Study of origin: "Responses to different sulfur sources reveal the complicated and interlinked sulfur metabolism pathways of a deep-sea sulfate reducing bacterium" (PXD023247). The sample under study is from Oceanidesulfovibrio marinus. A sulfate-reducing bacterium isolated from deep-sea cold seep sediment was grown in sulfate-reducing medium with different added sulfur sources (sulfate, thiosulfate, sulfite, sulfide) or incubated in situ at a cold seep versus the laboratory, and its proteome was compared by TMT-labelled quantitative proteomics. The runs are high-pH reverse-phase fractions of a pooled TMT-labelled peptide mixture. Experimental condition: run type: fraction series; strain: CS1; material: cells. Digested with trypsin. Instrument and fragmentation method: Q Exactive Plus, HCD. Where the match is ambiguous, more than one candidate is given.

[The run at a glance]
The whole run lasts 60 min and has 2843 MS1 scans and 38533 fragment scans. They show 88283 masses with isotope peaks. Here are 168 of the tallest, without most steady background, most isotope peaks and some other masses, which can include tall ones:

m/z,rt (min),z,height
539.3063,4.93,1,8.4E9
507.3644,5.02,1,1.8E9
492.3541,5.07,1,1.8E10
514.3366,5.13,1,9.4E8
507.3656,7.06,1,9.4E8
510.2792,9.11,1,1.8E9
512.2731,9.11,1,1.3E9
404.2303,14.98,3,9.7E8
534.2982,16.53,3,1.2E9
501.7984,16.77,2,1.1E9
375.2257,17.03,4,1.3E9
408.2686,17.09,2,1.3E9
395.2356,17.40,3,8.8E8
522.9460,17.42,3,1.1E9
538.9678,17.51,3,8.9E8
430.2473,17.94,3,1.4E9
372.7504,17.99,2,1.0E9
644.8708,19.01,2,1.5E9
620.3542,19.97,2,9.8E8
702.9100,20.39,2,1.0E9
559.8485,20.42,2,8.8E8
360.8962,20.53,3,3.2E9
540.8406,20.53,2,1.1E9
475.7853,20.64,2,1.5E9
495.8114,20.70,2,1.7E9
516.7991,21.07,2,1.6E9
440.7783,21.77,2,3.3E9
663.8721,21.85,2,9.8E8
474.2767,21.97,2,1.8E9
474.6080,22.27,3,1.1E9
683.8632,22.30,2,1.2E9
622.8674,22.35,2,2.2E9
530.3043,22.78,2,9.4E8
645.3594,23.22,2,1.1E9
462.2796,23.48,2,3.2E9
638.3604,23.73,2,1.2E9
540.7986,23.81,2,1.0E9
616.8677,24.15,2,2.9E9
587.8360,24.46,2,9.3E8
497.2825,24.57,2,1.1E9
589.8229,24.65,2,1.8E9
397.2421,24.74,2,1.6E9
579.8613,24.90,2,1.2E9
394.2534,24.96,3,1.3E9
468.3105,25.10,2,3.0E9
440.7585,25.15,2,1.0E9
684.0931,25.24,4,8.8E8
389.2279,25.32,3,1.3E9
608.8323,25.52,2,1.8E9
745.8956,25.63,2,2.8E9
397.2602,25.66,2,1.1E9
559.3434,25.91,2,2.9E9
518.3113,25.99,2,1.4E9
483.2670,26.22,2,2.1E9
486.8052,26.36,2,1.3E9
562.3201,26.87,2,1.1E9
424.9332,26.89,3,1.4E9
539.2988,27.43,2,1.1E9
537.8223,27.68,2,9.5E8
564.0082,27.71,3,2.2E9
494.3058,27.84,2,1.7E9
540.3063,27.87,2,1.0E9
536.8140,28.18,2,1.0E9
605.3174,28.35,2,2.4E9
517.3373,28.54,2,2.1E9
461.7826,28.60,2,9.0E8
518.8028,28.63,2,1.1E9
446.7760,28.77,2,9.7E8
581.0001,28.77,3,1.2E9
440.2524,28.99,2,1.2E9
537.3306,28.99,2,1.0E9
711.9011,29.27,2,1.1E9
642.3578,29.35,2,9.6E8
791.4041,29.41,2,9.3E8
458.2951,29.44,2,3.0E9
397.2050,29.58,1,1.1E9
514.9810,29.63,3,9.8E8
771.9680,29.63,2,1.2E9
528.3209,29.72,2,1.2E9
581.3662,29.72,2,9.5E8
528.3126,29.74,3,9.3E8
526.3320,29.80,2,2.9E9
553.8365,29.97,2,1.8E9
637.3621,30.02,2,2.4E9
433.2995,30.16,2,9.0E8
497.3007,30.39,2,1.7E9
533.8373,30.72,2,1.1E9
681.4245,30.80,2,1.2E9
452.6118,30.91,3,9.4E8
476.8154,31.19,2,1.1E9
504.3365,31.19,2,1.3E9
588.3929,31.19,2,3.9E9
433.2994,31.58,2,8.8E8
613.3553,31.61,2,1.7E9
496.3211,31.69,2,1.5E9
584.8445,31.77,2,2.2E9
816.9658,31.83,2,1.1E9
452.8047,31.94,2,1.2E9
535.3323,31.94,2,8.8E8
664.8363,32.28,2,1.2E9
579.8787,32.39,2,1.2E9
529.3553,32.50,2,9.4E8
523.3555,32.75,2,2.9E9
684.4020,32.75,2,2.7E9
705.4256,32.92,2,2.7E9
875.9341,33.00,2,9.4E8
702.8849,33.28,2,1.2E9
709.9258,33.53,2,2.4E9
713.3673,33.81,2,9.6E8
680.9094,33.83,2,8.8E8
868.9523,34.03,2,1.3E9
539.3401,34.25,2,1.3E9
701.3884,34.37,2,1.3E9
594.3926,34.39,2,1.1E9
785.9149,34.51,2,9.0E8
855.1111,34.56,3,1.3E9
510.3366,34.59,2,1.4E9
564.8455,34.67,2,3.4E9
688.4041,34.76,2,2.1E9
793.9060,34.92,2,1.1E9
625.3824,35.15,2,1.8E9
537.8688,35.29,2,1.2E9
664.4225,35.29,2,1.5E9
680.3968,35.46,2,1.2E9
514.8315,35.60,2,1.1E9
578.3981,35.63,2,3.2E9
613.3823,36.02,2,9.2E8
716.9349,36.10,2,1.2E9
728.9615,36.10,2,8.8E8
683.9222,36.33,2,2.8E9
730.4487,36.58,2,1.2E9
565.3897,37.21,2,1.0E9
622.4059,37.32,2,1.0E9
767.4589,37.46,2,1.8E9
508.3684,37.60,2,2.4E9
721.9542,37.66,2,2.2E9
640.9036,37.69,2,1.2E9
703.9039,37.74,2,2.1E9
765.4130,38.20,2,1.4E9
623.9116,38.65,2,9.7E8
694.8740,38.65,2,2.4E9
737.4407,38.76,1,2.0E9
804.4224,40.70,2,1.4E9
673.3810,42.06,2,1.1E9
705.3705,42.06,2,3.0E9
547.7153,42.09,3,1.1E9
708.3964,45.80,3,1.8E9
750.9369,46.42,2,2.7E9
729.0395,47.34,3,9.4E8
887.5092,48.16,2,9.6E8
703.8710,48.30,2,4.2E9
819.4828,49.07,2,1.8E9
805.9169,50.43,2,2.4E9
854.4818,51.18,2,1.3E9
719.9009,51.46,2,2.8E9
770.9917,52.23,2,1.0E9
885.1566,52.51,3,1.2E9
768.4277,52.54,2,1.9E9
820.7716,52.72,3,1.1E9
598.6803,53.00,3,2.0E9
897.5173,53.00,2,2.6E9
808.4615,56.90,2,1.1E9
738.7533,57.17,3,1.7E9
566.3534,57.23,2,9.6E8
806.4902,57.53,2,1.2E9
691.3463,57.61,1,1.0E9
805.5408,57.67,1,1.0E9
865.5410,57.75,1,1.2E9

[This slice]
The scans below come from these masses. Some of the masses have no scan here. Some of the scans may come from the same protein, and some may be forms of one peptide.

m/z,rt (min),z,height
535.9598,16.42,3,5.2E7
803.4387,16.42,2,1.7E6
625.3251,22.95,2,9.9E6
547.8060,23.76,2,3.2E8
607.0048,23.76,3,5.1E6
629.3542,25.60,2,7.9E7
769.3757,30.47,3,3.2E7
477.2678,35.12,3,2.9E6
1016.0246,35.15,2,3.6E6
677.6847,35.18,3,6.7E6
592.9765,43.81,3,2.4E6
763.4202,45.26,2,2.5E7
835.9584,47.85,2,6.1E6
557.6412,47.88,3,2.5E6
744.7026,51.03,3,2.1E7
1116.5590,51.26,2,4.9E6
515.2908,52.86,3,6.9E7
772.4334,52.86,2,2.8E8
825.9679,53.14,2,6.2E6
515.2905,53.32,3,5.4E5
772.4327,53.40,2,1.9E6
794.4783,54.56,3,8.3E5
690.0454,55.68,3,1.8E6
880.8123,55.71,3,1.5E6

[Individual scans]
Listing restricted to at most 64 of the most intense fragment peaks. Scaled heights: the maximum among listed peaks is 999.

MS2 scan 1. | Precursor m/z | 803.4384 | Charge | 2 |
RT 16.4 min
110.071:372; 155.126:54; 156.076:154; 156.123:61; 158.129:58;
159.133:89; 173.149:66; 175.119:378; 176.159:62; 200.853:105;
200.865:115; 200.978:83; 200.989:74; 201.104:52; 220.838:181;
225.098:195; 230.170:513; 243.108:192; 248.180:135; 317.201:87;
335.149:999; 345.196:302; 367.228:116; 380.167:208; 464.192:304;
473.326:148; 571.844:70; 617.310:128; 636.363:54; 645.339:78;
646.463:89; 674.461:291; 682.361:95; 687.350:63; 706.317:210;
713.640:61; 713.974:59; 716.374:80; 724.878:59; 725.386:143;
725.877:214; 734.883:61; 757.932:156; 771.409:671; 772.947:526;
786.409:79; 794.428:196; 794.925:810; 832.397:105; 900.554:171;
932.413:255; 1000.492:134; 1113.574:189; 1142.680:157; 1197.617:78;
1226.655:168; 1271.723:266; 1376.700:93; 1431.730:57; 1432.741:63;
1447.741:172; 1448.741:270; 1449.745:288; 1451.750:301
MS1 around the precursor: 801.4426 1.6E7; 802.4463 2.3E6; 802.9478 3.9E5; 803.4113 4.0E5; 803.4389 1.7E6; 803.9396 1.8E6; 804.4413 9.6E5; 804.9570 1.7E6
Rank 1: [+229.1629]-SK[+229.1629]PELEEC[+57.0215]R, 0.99
Source protein: Putative nickel insertion protein (larC, A0ABX6NDQ7)
Annotated peaks: 175.12 = y1 +R; 335.15 = y2 +C[+57.0215]; 464.19 = y3 +E; 706.32 = y5 +LE; 932.41 = y7 +PE; 645.34 = y8 2+ +K[+229.1629]; 317.20 = b1 +[+229.1629]-S; 674.46 = b2 +K[+229.1629]; 900.55 = b4 +PE; 1142.68 = b6 +LE; 571.84 = b6 2+; 1271.72 = b7 +E; 636.36 = b7 2+; 716.37 = b8 2+ +C[+57.0215]; 646.46 = a2; 794.43 = parent-H2O 2+; 794.93 = parent-NH3 2+; 230.17 = intact tag

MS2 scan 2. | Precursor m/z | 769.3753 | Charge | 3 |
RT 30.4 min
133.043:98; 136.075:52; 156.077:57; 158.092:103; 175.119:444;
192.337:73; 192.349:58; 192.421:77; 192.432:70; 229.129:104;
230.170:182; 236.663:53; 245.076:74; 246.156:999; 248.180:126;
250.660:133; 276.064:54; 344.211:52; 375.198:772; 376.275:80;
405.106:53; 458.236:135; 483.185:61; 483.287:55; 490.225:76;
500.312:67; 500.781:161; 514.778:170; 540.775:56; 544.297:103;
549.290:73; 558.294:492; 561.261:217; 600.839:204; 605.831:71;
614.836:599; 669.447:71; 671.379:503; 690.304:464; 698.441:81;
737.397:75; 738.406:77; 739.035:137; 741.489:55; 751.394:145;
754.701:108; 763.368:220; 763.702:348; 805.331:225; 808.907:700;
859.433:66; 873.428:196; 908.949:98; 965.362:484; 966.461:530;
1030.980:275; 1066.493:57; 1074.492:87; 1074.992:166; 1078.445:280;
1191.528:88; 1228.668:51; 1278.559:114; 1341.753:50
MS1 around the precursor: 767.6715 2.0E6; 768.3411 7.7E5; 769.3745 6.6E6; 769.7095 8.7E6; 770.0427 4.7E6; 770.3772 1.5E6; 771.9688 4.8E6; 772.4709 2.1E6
Rank 1: [+229.1629]-NRPGTC[+57.0215]LSLLC[+57.0215]DEADEAR, 0.99
Source protein: Putative nickel insertion protein (larC, A0ABX6NDQ7)
Annotated peaks: 175.12 = y1 +R; 246.16 = y2 +A; 375.20 = y3 +E; 490.23 = y4 +D; 561.26 = y5 +A; 690.30 = y6 +E; 805.33 = y7 +D; 965.36 = y8 +C[+57.0215]; 483.19 = y8 2+; 1078.45 = y9 +L; 1191.53 = y10 +L; 1278.56 = y11 +S; 344.21 = b1 +[+229.1629]-N; 500.31 = b2 +R; 250.66 = b2 2+; 458.24 = b6 2+; 514.78 = b7 2+ +L; 558.29 = b8 2+ +S; 1228.67 = b9 +L; 614.84 = b9 2+; 1341.75 = b10 +L; 671.38 = b10 2+; 751.39 = b11 2+ +C[+57.0215]; 808.91 = b12 2+ +D; 873.43 = b13 2+ +E; 908.95 = b14 2+ +A; 966.46 = b15 2+ +D; 1030.98 = b16 2+ +E; 1066.49 = b17 2+ +A; 158.09 = y1-NH3; 229.13 = y2-NH3; 483.29 = b2-NH3; 738.41 = b5-NH3; 549.29 = b8-H2O 2+; 605.83 = b9-H2O 2+; 763.37 = parent-H2O 3+; 763.70 = parent-NH3 3+; 245.08 = int(DE); 276.06 = int(C[+57.0215]D); 405.11 = int(C[+57.0215]DE); 133.04 = immonium C(cam); 230.17 = intact tag

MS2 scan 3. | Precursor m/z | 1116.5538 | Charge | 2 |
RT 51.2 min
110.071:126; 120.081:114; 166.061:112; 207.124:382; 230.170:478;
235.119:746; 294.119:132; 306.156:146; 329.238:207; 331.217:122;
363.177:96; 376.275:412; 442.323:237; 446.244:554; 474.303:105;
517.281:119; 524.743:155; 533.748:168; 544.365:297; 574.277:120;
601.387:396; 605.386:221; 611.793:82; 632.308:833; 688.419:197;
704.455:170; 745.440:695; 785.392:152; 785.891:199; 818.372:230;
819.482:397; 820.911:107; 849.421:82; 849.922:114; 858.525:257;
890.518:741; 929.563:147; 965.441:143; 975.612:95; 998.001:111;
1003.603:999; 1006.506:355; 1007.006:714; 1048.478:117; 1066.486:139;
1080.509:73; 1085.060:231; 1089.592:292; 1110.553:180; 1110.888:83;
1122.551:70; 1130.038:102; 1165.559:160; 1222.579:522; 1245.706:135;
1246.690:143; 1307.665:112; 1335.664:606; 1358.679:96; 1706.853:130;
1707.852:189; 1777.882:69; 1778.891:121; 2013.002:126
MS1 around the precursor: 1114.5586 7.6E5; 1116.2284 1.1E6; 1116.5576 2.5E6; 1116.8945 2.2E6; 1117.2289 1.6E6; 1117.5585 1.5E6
Rank 1: [+229.1629]-TDIFETADAESFSDLVSR, 0.60
Source protein: Glucokinase (E8L03_18150, A0ABX6NLY6), if the peptide is right
Annotated peaks: 474.30 = y4; 331.22 = b1 +[+229.1629]-T; 446.24 = b2 +D; 1122.55 = b8; 120.08 = immonium F; 230.17 = intact tag

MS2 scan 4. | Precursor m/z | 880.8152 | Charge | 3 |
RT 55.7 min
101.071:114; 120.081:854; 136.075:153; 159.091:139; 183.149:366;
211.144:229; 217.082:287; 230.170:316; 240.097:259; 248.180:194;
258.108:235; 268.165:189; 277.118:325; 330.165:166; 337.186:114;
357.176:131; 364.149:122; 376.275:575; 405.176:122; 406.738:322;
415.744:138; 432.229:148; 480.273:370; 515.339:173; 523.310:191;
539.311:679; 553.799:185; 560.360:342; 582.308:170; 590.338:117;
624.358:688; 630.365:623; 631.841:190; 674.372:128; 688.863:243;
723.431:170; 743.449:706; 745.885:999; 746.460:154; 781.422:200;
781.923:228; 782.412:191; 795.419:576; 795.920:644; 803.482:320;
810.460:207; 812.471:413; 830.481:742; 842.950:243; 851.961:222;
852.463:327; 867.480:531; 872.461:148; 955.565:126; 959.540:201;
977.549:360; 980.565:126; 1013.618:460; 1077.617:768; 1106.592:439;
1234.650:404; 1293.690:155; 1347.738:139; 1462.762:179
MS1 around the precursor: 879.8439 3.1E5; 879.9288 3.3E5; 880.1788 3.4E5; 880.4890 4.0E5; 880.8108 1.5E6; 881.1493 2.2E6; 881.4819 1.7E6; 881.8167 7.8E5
Rank 1: [+229.1629]-TALDISFEQLDTPLGSVTM[+15.9949]K[+229.1629], 0.99
Source protein: Putative nickel insertion protein (larC, A0ABX6NDQ7)
Annotated peaks: 376.28 = y1 +K[+229.1629]; 523.31 = y2 +M[+15.9949]; 624.36 = y3 +T; 723.43 = y4 +V; 810.46 = y5 +S; 867.48 = y6 +G; 980.57 = y7 +L; 1077.62 = y8 +P; 539.31 = y8 2+; 1293.69 = y10 +DT; 515.34 = b3 +[+229.1629]-TAL; 630.37 = b4 +D; 743.45 = b5 +I; 830.48 = b6 +S; 977.55 = b7 +F; 1106.59 = b8 +E; 1234.65 = b9 +Q; 1347.74 = b10 +L; 1462.76 = b11 +D; 560.36 = y3-CH4SO; 746.46 = y5-CH4SO; 803.48 = y6-CH4SO; 1013.62 = y8-CH4SO; 812.47 = b6-H2O; 959.54 = b7-H2O; 183.15 = int(PL-CO); 211.14 = int(PL); 217.08 = int(DT); 240.10 = int(EQ-H2O); 258.11 = int(EQ); 268.17 = int(PLG); 277.12 = int(FE); 330.17 = int(LDT); 357.18 = int(QLD); 364.15 = int(SFE); 405.18 = int(FEQ); 101.07 = immonium Q; 120.08 = immonium F; 230.17 = intact tag

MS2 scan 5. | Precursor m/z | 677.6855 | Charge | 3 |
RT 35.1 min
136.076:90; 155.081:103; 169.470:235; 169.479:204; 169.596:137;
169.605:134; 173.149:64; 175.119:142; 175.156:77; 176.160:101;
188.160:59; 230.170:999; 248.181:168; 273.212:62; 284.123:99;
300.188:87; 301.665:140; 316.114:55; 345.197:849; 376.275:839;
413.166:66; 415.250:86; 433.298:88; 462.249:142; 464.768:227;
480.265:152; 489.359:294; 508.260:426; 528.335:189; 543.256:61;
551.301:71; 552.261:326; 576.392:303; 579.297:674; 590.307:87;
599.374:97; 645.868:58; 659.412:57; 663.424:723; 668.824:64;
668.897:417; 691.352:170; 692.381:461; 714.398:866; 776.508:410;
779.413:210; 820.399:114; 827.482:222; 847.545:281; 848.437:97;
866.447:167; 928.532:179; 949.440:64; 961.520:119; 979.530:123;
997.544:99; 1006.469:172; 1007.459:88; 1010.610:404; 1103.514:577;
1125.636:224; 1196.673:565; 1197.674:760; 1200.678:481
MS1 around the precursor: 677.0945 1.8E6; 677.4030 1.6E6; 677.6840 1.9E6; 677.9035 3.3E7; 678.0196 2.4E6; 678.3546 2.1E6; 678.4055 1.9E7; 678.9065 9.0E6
Rank 1: [+229.1629]-ANLADITPGEETQGMVR, 0.99
Source protein: SH3 domain-containing protein (DQK91_01795, A0A6P1ZQ38)
Annotated peaks: 175.12 = y1 +R; 462.25 = y4 +GMV; 590.31 = y5 +Q; 691.35 = y6 +T; 820.40 = y7 +E; 949.44 = y8 +E; 1006.47 = y9 +G; 1103.51 = y10 +P; 552.26 = y10 2+; 415.25 = b2 +[+229.1629]-AN; 528.34 = b3 +L; 599.37 = b4 +A; 714.40 = b5 +D; 827.48 = b6 +I; 928.53 = b7 +T; 543.26 = y10-H2O 2+; 273.21 = a1; 284.12 = int(PGE); 316.11 = int(GEE); 413.17 = int(PGEE); 230.17 = intact tag
Likely also present: [+229.1629]-DYALSSLK[+229.1629] (2+, m/z 677.90): 376.28 = y1; 489.36 = y2; 508.26 = b2; 576.39 = y3; 579.30 = b3; 663.42 = y4; 692.38 = b4; 776.51 = y5; 779.41 = b5; 847.55 = y6; 866.45 = b6; 979.53 = b7; 1010.61 = y7

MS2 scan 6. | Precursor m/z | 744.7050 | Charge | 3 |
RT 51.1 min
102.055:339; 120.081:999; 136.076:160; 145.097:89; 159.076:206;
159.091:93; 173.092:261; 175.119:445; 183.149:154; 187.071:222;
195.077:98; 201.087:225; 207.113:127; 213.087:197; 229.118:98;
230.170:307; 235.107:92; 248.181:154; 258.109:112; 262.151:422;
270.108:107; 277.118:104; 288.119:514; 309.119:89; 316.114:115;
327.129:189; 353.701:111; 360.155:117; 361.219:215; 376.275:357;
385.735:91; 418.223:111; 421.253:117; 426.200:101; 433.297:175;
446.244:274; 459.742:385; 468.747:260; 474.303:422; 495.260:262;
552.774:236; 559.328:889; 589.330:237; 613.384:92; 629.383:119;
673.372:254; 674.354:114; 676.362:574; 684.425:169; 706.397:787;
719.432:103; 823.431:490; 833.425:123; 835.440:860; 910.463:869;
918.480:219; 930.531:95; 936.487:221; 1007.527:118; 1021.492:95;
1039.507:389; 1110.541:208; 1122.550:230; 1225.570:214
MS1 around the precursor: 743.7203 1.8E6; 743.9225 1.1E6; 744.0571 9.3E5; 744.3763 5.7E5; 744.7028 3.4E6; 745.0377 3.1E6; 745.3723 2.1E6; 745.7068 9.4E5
Rank 1: [+229.1629]-TDIFETADAESFSDLVSR, 0.99
Source protein: Glucokinase (E8L03_18150, A0ABX6NLY6)
Annotated peaks: 175.12 = y1 +R; 262.15 = y2 +S; 361.22 = y3 +V; 474.30 = y4 +L; 589.33 = y5 +D; 676.36 = y6 +S; 823.43 = y7 +F; 910.46 = y8 +S; 1039.51 = y9 +E; 1110.54 = y10 +A; 1225.57 = y11 +D; 446.24 = b2 +[+229.1629]-TD; 559.33 = b3 +I; 706.40 = b4 +F; 835.44 = b5 +E; 936.49 = b6 +T; 1007.53 = b7 +A; 1122.55 = b8 +D; 1021.49 = y9-H2O; 918.48 = b6-H2O; 145.10 = int(TA-CO); 159.08 = int(AD-CO); 173.09 = int(TA); 187.07 = int(AD); 201.09 = int(AE); 207.11 = int(SF-CO); 229.12 = int(DI); 235.11 = int(SF); 258.11 = int(ADA); 270.11 = int(TAD-H2O); 277.12 = int(FE); 288.12 = int(TAD); 316.11 = int(DAE); 102.06 = immonium E; 120.08 = immonium F; 230.17 = intact tag

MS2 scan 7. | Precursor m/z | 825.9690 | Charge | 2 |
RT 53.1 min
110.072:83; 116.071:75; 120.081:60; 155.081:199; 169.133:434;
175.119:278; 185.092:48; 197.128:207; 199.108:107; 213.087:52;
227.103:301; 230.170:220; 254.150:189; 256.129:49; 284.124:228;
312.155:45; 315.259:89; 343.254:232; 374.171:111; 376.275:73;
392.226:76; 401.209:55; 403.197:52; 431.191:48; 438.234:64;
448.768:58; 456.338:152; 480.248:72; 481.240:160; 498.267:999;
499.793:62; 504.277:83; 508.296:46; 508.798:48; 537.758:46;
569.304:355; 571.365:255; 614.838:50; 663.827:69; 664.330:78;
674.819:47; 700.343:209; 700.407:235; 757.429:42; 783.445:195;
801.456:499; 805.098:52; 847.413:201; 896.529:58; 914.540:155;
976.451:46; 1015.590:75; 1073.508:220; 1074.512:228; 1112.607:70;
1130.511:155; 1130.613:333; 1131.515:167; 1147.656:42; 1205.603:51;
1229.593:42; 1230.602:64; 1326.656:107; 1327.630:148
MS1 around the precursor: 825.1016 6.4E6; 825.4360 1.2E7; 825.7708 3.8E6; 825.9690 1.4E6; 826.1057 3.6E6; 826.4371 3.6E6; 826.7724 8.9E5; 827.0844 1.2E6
Rank 1: [+229.1629]-LLYSVVQDVTER, 0.90
Source protein: histidine kinase (DQK91_01155, A0A6P1ZMP8)
Annotated peaks: 175.12 = y1 +R; 504.28 = y4 +VTE; 343.25 = b1 +[+229.1629]-L; 456.34 = b2 +L; 1147.66 = b8; 315.26 = a1; 230.17 = intact tag

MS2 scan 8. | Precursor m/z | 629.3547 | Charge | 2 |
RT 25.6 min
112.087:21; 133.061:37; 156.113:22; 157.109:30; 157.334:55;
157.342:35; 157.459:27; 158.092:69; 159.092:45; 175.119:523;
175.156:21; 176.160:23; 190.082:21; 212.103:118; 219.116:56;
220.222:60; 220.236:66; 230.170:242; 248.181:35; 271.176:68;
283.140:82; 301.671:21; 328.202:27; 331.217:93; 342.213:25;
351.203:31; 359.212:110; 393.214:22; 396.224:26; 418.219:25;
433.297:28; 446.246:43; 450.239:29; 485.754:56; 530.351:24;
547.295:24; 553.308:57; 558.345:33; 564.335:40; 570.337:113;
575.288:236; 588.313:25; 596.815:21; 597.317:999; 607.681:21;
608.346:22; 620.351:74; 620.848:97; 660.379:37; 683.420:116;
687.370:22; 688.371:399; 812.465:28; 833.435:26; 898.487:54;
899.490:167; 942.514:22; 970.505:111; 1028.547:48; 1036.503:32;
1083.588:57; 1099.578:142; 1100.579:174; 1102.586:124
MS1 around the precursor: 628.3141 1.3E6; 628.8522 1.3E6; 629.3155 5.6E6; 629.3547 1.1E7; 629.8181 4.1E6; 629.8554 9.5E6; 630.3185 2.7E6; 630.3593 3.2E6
Rank 1: [+229.1629]-ESEIPNALR, 0.99
Source protein: Putative nickel insertion protein (larC, A0ABX6NDQ7)
Annotated peaks: 175.12 = y1 +R; 570.34 = y5; 683.42 = y6 +I; 342.21 = y6 2+; 812.47 = y7 +E; 899.49 = y8 +S; 359.21 = b1 +[+229.1629]-E; 446.25 = b2 +S; 575.29 = b3 +E; 688.37 = b4 +I; 970.51 = b7 +PNA; 1083.59 = b8 +L; 157.11 = y1-H2O; 158.09 = y1-NH3; 271.18 = y2-NH3; 553.31 = y5-NH3; 331.22 = a1; 547.30 = a3; 660.38 = a4; 942.51 = a7; 620.35 = parent-H2O 2+; 212.10 = int(PN); 283.14 = int(PNA); 396.22 = int(IPNA); 112.09 = immonium R-NH3; 230.17 = intact tag; 620.85 = parent-H2O 2+ M+1

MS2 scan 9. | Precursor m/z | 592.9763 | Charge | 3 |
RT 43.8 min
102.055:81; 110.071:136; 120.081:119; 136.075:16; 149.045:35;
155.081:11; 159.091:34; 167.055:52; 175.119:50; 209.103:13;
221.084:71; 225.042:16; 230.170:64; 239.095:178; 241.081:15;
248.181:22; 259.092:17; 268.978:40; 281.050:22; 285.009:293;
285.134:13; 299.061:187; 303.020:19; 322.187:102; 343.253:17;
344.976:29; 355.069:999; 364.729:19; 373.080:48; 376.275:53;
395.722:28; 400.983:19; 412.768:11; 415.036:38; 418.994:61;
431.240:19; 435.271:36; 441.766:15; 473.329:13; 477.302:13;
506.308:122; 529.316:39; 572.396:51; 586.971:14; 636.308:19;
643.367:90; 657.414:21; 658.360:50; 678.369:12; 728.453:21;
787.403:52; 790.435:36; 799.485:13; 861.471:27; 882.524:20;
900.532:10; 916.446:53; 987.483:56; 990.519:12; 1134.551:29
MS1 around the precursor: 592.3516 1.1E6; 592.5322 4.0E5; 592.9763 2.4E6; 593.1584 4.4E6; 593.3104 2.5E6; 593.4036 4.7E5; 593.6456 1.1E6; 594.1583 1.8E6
Rank 1: [+229.1629]-IGEEEEAFHAFLR, 0.99
Source protein: Glucokinase (E8L03_18150, A0ABX6NLY6)
Annotated peaks: 175.12 = y1 +R; 435.27 = y3 +FL; 506.31 = y4 +A; 643.37 = y5 +H; 322.19 = y5 2+; 790.44 = y6 +F; 395.72 = y6 2+; 861.47 = y7 +A; 431.24 = y7 2+; 990.52 = y8 +E; 343.25 = b1 +[+229.1629]-I; 529.32 = b3 +GE; 658.36 = b4 +E; 787.40 = b5 +E; 916.45 = b6 +E; 987.48 = b7 +A; 1134.55 = b8 +F; 636.31 = b9 2+ +H; 586.97 = parent-H2O 3+; 102.06 = immonium E; 110.07 = immonium H; 120.08 = immonium F; 230.17 = intact tag

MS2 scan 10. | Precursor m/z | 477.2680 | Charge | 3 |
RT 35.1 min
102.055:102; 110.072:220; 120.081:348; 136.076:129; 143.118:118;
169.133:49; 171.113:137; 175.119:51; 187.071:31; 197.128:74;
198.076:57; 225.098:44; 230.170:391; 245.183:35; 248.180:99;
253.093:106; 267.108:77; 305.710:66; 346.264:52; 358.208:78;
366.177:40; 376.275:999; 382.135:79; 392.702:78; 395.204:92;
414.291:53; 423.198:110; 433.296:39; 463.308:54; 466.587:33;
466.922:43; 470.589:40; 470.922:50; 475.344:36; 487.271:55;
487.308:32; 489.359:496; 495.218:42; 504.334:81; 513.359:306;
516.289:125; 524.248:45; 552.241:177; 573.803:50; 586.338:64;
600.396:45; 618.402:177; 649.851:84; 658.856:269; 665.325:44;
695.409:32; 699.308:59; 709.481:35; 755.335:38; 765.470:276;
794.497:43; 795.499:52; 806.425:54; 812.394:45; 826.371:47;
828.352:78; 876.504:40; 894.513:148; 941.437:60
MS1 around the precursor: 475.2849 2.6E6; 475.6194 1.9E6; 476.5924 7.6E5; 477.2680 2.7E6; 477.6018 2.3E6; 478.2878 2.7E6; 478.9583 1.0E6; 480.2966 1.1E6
Rank 1: LGLDHEFELK[+229.1629], 0.99
Source protein: Putative nickel insertion protein (larC, A0ABX6NDQ7)
Annotated peaks: 376.28 = y1 +K[+229.1629]; 489.36 = y2 +L; 245.18 = y2 2+; 618.40 = y3 +E; 765.47 = y4 +F; 894.51 = y5 +E; 516.29 = y6 2+ +H; 573.80 = y7 2+ +D; 658.86 = y9 2+ +GL; 171.11 = b2 +LG; 665.33 = b6; 812.39 = b7 +F; 941.44 = b8 +E; 600.40 = y3-H2O; 876.50 = y5-H2O; 649.85 = y9-H2O 2+; 143.12 = a2; 225.10 = int(DH-CO); 253.09 = int(DH); 267.11 = int(HE); 366.18 = int(LDH); 382.14 = int(DHE); 423.20 = int(GLDH); 495.22 = int(LDHE); 102.06 = immonium E; 110.07 = immonium H; 120.08 = immonium F; 230.17 = intact tag

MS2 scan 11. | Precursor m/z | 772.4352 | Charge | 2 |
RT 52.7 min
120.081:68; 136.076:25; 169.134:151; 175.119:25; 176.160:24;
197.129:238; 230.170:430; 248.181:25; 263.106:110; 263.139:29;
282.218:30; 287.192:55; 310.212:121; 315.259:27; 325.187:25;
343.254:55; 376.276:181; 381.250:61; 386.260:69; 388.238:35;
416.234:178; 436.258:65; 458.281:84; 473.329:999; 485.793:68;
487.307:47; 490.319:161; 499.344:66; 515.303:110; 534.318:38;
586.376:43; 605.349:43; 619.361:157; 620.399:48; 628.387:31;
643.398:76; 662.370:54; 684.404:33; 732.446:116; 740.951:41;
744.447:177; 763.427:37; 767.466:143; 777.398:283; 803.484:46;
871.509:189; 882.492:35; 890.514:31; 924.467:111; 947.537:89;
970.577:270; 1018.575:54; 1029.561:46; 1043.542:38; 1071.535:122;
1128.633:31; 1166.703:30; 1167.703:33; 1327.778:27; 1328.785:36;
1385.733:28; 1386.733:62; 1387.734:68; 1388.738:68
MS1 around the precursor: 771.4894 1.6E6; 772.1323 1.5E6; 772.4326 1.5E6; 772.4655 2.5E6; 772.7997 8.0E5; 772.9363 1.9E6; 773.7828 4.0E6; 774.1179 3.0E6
Rank 1: [+229.1629]-GEVFDFFPK[+229.1629], 0.99
Source protein: Response regulator (E8L03_06705, A0ABX6NDJ0)
Annotated peaks: 376.28 = y1 +K[+229.1629]; 473.33 = y2 +P; 620.40 = y3 +F; 767.47 = y4 +F; 882.49 = y5 +D; 1029.56 = y6 +F; 1128.63 = y7 +V; 287.19 = b1 +[+229.1629]-G; 416.23 = b2 +E; 515.30 = b3 +V; 662.37 = b4 +F; 777.40 = b5 +D; 924.47 = b6 +F; 1071.54 = b7 +F; 388.24 = a2; 487.31 = a3; 1043.54 = a7; 763.43 = parent-H2O 2+; 120.08 = immonium F; 230.17 = intact tag

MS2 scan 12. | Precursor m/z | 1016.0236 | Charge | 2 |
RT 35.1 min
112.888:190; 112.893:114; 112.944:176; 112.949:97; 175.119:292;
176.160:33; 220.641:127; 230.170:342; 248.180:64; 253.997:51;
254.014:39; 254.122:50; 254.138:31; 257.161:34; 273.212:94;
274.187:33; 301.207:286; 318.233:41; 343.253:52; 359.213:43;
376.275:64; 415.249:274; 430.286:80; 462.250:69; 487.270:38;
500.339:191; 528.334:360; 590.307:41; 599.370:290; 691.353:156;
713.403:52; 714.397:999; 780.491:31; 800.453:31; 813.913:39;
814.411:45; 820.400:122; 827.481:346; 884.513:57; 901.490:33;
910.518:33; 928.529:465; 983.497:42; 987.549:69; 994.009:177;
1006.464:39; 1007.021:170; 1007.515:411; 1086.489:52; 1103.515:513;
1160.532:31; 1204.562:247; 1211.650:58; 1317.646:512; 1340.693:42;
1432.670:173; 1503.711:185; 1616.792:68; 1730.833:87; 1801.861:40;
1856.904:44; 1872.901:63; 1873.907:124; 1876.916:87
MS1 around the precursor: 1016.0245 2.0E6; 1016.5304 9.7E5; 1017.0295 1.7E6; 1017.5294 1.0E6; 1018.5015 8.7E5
Same neutral mass as scan 5, at another charge and at about the same time. Shared peaks include scan 5's b7, y1, y4, y5, y6, y7, y9 and y10.
Rank 1: [+229.1629]-ANLADITPGEETQGMVR, 0.99
Source protein: SH3 domain-containing protein (DQK91_01795, A0A6P1ZQ38)
Annotated peaks: 175.12 = y1 +R; 274.19 = y2 +V; 462.25 = y4 +GM; 590.31 = y5 +Q; 691.35 = y6 +T; 820.40 = y7 +E; 1006.46 = y9 +GE; 1103.52 = y10 +P; 1204.56 = y11 +T; 1317.65 = y12 +I; 1432.67 = y13 +D; 1503.71 = y14 +A; 1616.79 = y15 +L; 1730.83 = y16 +N; 301.21 = b1 +[+229.1629]-A; 415.25 = b2 +N; 528.33 = b3 +L; 599.37 = b4 +A; 714.40 = b5 +D; 827.48 = b6 +I; 928.53 = b7 +T; 1211.65 = b10 +PGE; 1340.69 = b11 +E; 257.16 = y2-NH3; 1086.49 = y10-NH3; 910.52 = b7-H2O; 273.21 = a1; 500.34 = a3; 1007.02 = parent-H2O 2+; 1007.52 = parent-NH3 2+; 230.17 = intact tag

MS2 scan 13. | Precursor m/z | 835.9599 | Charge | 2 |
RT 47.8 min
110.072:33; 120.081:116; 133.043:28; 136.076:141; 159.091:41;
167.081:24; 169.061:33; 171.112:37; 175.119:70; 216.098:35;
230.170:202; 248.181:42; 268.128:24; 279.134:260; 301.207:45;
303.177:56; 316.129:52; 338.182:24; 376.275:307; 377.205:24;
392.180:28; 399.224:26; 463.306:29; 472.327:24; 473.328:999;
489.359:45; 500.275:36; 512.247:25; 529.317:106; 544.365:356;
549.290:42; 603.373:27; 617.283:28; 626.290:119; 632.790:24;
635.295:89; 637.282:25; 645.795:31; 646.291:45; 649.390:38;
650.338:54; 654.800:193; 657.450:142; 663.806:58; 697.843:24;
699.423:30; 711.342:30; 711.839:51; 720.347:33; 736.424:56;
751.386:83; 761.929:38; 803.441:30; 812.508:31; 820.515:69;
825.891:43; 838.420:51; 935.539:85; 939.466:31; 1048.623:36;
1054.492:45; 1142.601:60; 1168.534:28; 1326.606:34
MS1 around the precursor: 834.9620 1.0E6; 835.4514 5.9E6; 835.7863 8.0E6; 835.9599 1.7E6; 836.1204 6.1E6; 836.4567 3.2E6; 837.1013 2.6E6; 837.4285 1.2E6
Rank 1: [+229.1629]-ALDLGIWGSPEQR, 0.90
Source protein: histidine kinase (DQK91_01155, A0A6P1ZMP8)
Annotated peaks: 175.12 = y1 +R; 303.18 = y2 +Q; 1142.60 = y10; 301.21 = b1 +[+229.1629]-A; 529.32 = b3 +LD; 699.42 = b5 +LG; 812.51 = b6 +I; 512.25 = y4-NH3; 159.09 = immonium W; 230.17 = intact tag

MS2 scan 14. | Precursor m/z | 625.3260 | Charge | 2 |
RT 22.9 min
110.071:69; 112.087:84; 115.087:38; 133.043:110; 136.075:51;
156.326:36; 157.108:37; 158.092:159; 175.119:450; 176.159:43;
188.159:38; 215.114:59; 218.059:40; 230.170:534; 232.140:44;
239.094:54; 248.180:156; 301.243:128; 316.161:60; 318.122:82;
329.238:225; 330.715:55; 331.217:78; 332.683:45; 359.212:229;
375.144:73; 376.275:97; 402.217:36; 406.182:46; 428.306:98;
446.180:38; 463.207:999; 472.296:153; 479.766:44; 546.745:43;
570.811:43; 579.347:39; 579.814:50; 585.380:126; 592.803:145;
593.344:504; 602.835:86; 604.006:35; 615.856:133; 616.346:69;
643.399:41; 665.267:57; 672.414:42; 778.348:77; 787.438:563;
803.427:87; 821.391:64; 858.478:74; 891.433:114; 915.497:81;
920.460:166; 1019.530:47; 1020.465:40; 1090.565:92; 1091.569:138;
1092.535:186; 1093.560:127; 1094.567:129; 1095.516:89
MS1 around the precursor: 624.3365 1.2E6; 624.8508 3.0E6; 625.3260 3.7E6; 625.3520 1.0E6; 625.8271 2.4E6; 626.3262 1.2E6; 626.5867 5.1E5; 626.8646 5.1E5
Rank 1: [+229.1629]-ELLSDAGC[+57.0215]R, 0.99
Source protein: histidine kinase (DQK91_01155, A0A6P1ZMP8)
Annotated peaks: 175.12 = y1 +R; 463.21 = y4 +AGC[+57.0215]; 665.27 = y6 +SD; 778.35 = y7 +L; 891.43 = y8 +L; 359.21 = b1 +[+229.1629]-E; 472.30 = b2 +L; 585.38 = b3 +L; 672.41 = b4 +S; 787.44 = b5 +D; 858.48 = b6 +A; 915.50 = b7 +G; 157.11 = y1-H2O; 158.09 = y1-NH3; 318.12 = y2-NH3; 375.14 = y3-NH3; 446.18 = y4-NH3; 331.22 = a1; 218.06 = int(GC[+57.0215]); 112.09 = immonium R-NH3; 133.04 = immonium C(cam); 230.17 = intact tag

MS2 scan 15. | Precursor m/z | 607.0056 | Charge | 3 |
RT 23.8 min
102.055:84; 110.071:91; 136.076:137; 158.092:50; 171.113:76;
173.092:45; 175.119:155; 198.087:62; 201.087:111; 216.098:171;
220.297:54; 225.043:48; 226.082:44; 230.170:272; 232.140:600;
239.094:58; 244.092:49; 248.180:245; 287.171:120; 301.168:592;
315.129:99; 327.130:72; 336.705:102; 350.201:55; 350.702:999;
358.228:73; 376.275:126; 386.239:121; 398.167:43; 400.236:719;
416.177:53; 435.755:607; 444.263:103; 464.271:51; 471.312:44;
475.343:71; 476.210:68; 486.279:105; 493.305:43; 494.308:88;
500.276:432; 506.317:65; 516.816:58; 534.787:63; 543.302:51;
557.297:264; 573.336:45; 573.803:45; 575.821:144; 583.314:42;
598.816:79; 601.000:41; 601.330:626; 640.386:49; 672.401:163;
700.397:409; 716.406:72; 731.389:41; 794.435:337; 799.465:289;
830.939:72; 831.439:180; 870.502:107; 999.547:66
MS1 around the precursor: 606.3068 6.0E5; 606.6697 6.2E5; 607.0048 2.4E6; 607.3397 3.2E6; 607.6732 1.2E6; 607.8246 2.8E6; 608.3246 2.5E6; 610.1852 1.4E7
Rank 1: [+229.1629]-QLASLEK[+229.1629]DEDGR, 0.90
Source protein: histidine kinase (DQK91_01155, A0A6P1ZMP8)
Annotated peaks: 175.12 = y1 +R; 232.14 = y2 +G; 476.21 = y4 +ED; 731.39 = y11 2+; 358.23 = b1 +[+229.1629]-Q; 471.31 = b2 +L; 672.40 = b8 2+; 794.44 = b10 2+ +ED; 158.09 = y1-NH3; 601.00 = parent-H2O 3+; 601.33 = parent-NH3 3+; 102.06 = immonium E; 230.17 = intact tag

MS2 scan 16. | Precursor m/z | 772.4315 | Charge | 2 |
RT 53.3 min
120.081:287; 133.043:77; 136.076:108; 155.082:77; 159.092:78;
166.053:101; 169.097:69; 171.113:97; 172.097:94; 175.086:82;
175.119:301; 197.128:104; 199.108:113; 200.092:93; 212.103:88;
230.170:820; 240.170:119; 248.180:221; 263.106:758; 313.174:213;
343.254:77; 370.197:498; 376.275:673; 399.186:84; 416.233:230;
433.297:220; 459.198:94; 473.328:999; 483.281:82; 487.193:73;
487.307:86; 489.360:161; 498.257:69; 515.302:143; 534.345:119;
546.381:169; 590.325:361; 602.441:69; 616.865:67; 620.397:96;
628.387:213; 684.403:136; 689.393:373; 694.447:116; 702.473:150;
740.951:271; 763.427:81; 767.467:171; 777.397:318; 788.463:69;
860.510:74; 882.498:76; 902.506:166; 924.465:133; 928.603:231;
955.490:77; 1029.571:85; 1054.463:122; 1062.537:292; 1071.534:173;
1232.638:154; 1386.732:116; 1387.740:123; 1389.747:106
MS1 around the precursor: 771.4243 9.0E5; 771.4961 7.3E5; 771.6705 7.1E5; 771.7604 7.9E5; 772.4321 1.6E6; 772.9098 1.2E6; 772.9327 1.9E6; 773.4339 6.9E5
Same precursor as scan 11. Recurring here: scan 11's b5, b6, b7, y1, y2, y3, y4 and y5.
Rank 1: [+229.1629]-GEVFDFFPK[+229.1629], 0.99
Source protein: Response regulator (E8L03_06705, A0ABX6NDJ0)
Annotated peaks: 376.28 = y1 +K[+229.1629]; 473.33 = y2 +P; 620.40 = y3 +F; 767.47 = y4 +F; 882.50 = y5 +D; 416.23 = b2 +[+229.1629]-GE; 515.30 = b3 +V; 777.40 = b5 +FD; 924.47 = b6 +F; 1071.53 = b7 +F; 487.31 = a3; 763.43 = parent-H2O 2+; 120.08 = immonium F; 230.17 = intact tag

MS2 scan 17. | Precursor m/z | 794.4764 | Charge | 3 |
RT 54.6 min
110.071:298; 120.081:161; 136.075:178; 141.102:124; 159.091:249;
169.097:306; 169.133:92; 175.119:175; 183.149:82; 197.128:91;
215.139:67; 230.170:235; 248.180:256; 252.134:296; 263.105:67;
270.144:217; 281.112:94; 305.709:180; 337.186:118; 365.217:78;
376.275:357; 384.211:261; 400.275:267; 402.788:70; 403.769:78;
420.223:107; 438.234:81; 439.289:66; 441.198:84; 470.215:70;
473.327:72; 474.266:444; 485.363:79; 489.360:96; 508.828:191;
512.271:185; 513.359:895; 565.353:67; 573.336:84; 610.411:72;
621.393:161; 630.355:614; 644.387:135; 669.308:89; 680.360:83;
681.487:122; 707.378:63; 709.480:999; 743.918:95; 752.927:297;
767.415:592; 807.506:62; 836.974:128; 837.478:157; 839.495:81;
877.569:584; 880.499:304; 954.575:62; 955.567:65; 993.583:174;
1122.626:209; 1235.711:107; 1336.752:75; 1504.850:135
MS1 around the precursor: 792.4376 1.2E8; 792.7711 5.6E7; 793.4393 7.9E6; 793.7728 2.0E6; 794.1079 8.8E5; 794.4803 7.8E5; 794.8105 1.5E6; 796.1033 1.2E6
Rank 1: [+229.1629]-GLIPVPAPATIEILHGVPTTR, 0.99
Source protein: Putative nickel insertion protein (larC, A0ABX6NDQ7)
Annotated peaks: 175.12 = y1 +R; 474.27 = y4 +PTT; 573.34 = y5 +V; 630.36 = y6 +G; 767.42 = y7 +H; 384.21 = y7 2+; 880.50 = y8 +L; 993.58 = y9 +I; 1122.63 = y10 +E; 1235.71 = y11 +I; 1336.75 = y12 +T; 1504.85 = y14 +PA; 752.93 = y14 2+; 836.97 = y16 2+ +PA; 400.28 = b2 +[+229.1629]-GL; 513.36 = b3 +I; 610.41 = b4 +P; 709.48 = b5 +V; 877.57 = b7 +PA; 954.58 = b17 2+; 743.92 = y14-H2O 2+; 485.36 = a3; 681.49 = a5; 141.10 = int(PA-CO); 169.10 = int(PA); 169.13 = int(PV-CO); 197.13 = int(PV); 215.14 = int(TI); 252.13 = int(PAT-H2O); 270.14 = int(PAT); 337.19 = int(PAPA); 365.22 = int(PVPA); 438.23 = int(PAPAT); 512.27 = int(PATIE); 110.07 = immonium H; 230.17 = intact tag; 837.48 = y16 2+ M+1

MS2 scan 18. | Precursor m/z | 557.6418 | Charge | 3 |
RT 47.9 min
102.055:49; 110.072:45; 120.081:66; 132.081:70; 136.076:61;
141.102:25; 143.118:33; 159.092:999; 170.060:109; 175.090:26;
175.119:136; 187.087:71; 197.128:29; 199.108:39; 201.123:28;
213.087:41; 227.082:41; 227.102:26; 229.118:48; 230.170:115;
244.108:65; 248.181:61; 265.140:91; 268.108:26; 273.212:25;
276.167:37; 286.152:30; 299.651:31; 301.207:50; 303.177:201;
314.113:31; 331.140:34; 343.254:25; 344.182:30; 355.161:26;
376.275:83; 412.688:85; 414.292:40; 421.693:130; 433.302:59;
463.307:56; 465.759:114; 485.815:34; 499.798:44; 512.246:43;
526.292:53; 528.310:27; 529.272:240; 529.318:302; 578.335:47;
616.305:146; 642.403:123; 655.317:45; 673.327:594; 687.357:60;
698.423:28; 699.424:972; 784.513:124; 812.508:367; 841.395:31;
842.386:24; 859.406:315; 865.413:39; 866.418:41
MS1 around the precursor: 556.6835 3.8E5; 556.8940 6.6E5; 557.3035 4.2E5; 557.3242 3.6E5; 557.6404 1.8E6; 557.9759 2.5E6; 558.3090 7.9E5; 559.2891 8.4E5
Same neutral mass as scan 13, in a different charge state and at about the same time. The peaks in common include scan 13's b1, b3, b5, b6, y1 and y2.
Rank 1: [+229.1629]-ALDLGIWGSPEQR, 0.99
Source protein: histidine kinase (DQK91_01155, A0A6P1ZMP8)
Annotated peaks: 175.12 = y1 +R; 303.18 = y2 +Q; 529.27 = y4 +PE; 265.14 = y4 2+; 616.31 = y5 +S; 673.33 = y6 +G; 859.41 = y7 +W; 301.21 = b1 +[+229.1629]-A; 414.29 = b2 +L; 529.32 = b3 +D; 642.40 = b4 +L; 699.42 = b5 +G; 812.51 = b6 +I; 286.15 = y2-NH3; 512.25 = y4-NH3; 299.65 = y5-H2O 2+; 655.32 = y6-H2O; 841.40 = y7-H2O; 842.39 = y7-NH3; 421.69 = y7-NH3 2+; 273.21 = a1; 784.51 = a6; 199.11 = int(PE-CO); 201.12 = int(LD-CO); 227.10 = int(PE); 229.12 = int(LD); 244.11 = int(WG); 331.14 = int(WGS); 355.16 = int(PEQ); 102.06 = immonium E; 159.09 = immonium W; 230.17 = intact tag

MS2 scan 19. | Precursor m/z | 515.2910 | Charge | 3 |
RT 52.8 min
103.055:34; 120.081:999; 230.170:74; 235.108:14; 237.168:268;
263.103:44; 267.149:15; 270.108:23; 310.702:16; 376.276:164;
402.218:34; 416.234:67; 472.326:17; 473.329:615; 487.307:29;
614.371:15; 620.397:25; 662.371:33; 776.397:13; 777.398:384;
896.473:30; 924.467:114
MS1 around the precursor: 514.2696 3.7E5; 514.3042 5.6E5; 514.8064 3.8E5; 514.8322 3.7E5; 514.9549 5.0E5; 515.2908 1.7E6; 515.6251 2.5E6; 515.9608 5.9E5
Same neutral mass as scan 16, in a different charge state. Shared peaks include scan 16's b2, b5, b6, y1, y2 and y3.
Rank 1: [+229.1629]-GEVFDFFPK[+229.1629], 0.99
Source protein: Response regulator (E8L03_06705, A0ABX6NDJ0)
Annotated peaks: 376.28 = y1 +K[+229.1629]; 473.33 = y2 +P; 237.17 = y2 2+; 620.40 = y3 +F; 310.70 = y3 2+; 416.23 = b2 +[+229.1629]-GE; 662.37 = b4 +VF; 777.40 = b5 +D; 924.47 = b6 +F; 487.31 = a3; 896.47 = a6; 235.11 = int(FD-CO); 263.10 = int(FD); 120.08 = immonium F; 230.17 = intact tag

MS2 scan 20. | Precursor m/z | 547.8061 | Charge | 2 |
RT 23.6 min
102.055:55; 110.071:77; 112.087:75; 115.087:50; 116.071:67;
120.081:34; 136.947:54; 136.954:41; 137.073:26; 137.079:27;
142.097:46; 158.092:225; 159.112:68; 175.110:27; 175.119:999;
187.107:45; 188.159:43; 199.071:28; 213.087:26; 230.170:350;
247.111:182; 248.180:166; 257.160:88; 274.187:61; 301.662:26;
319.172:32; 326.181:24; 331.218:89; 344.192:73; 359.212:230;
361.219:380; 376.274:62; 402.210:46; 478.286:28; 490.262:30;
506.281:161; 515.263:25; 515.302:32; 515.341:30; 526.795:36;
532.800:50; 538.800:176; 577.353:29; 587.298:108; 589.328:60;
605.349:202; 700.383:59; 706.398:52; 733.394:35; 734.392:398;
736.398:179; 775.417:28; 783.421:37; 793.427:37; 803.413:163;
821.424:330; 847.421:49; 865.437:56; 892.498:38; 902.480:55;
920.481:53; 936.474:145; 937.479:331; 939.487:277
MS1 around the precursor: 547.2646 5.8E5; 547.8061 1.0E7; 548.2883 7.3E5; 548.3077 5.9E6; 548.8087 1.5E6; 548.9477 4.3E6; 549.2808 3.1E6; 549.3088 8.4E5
Rank 1: [+229.1629]-EFVESVR, 0.99
Source protein: Response regulator (E8L03_06705, A0ABX6NDJ0)
Annotated peaks: 175.12 = y1 +R; 274.19 = y2 +V; 361.22 = y3 +S; 490.26 = y4 +E; 589.33 = y5 +V; 736.40 = y6 +F; 359.21 = b1 +[+229.1629]-E; 506.28 = b2 +F; 605.35 = b3 +V; 734.39 = b4 +E; 821.42 = b5 +S; 158.09 = y1-NH3; 257.16 = y2-NH3; 344.19 = y3-NH3; 803.41 = b5-H2O; 902.48 = b6-H2O; 331.22 = a1; 478.29 = a2; 577.35 = a3; 706.40 = a4; 793.43 = a5; 538.80 = parent-H2O 2+; 159.11 = int(SV-CO); 187.11 = int(SV); 102.06 = immonium E; 112.09 = immonium R-NH3; 120.08 = immonium F; 230.17 = intact tag

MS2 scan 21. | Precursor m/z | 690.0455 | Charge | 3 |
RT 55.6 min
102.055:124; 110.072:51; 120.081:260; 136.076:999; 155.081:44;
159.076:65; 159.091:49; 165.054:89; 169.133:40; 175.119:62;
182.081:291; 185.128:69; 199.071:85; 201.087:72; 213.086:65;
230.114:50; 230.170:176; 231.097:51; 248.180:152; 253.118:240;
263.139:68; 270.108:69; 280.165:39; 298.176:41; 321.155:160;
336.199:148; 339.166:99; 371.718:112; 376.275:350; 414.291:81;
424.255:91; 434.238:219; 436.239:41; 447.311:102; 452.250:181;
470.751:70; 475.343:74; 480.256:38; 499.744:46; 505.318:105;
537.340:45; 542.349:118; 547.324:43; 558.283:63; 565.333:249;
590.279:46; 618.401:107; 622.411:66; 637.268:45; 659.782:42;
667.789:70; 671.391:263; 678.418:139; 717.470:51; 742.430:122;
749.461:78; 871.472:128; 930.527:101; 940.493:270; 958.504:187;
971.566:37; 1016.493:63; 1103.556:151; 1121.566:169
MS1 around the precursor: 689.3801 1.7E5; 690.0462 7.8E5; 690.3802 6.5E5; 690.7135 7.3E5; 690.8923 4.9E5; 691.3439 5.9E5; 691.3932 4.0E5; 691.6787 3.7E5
Rank 1: [+229.1629]-NDMPLSEVYAVIEK[+229.1629] at M+2, 0.70
Source protein: Putative nickel insertion protein (larC, A0ABX6NDQ7), if the peptide is right
Annotated peaks: 376.28 = y1 +K[+229.1629]; 505.32 = y2 +E; 618.40 = y3 +I; 717.47 = y4 +V; 590.28 = b3 +[+229.1629]-NDM; 1016.49 = b7; 280.17 = int(PLS-H2O); 298.18 = int(PLS); 102.06 = immonium E; 136.08 = immonium Y; 230.17 = intact tag

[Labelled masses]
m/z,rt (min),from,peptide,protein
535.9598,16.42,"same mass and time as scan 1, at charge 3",[+229.1629]-SK[+229.1629]PELEEC[+57.0215]R,larC
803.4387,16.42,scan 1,[+229.1629]-SK[+229.1629]PELEEC[+57.0215]R,larC
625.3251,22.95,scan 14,[+229.1629]-ELLSDAGC[+57.0215]R,histidine kinase (A0A6P1ZMP8)
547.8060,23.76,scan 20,[+229.1629]-EFVESVR,Response regulator (A0ABX6NDJ0)
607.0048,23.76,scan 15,[+229.1629]-QLASLEK[+229.1629]DEDGR,histidine kinase (A0A6P1ZMP8)
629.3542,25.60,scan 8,[+229.1629]-ESEIPNALR,larC
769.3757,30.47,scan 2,[+229.1629]-NRPGTC[+57.0215]LSLLC[+57.0215]DEADEAR,larC
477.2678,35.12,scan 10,LGLDHEFELK[+229.1629],larC
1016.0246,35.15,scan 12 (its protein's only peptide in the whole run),[+229.1629]-ANLADITPGEETQGMVR,SH3 domain-containing protein (A0A6P1ZQ38) (rests on one peptide)
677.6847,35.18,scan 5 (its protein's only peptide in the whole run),[+229.1629]-ANLADITPGEETQGMVR,SH3 domain-containing protein (A0A6P1ZQ38) (rests on one peptide)
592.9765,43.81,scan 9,[+229.1629]-IGEEEEAFHAFLR,Glucokinase (A0ABX6NLY6)
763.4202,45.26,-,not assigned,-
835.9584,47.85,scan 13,[+229.1629]-ALDLGIWGSPEQR,histidine kinase (A0A6P1ZMP8)
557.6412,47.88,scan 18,[+229.1629]-ALDLGIWGSPEQR,histidine kinase (A0A6P1ZMP8)
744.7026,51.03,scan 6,[+229.1629]-TDIFETADAESFSDLVSR,Glucokinase (A0ABX6NLY6)
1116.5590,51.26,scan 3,[+229.1629]-TDIFETADAESFSDLVSR (uncertain),"Glucokinase (A0ABX6NLY6), if the peptide is right"
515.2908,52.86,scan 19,[+229.1629]-GEVFDFFPK[+229.1629],Response regulator (A0ABX6NDJ0)
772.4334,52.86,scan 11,[+229.1629]-GEVFDFFPK[+229.1629],Response regulator (A0ABX6NDJ0)
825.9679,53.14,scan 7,[+229.1629]-LLYSVVQDVTER,histidine kinase (A0A6P1ZMP8)
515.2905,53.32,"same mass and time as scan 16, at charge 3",[+229.1629]-GEVFDFFPK[+229.1629],Response regulator (A0ABX6NDJ0)
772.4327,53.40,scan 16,[+229.1629]-GEVFDFFPK[+229.1629],Response regulator (A0ABX6NDJ0)
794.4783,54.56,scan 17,[+229.1629]-GLIPVPAPATIEILHGVPTTR,larC
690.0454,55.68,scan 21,[+229.1629]-NDMPLSEVYAVIEK[+229.1629] at M+2 (uncertain),"larC, if the peptide is right"
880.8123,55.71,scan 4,[+229.1629]-TALDISFEQLDTPLGSVTM[+15.9949]K[+229.1629],larC

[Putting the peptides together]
- Scans 1, 2, 4, 8, 10 and 17: 6 peptides of Putative nickel insertion protein (larC, A0ABX6NDQ7). These scans cover residues 38-47, 256-276, 318-326, 384-401, 423-442 and 453-461 of its 483 residues. Scan 21 may belong here too.
- Scans 6 and 9: 2 peptides of Glucokinase (E8L03_18150, A0ABX6NLY6). These scans cover residues 32-49 and 172-184 of its 316 residues. Scan 3 may belong here too.
- Scans 7, 13, 14, 15 and 18: 4 peptides of histidine kinase (DQK91_01155, A0A6P1ZMP8). These scans cover residues 252-263, 569-581, 912-923 and 1627-1635 of its 1874 residues.
- Scans 11, 16, 19 and 20: 2 peptides of Response regulator (E8L03_06705, A0ABX6NDJ0). These scans cover residues 96-104 and 110-116 of its 124 residues.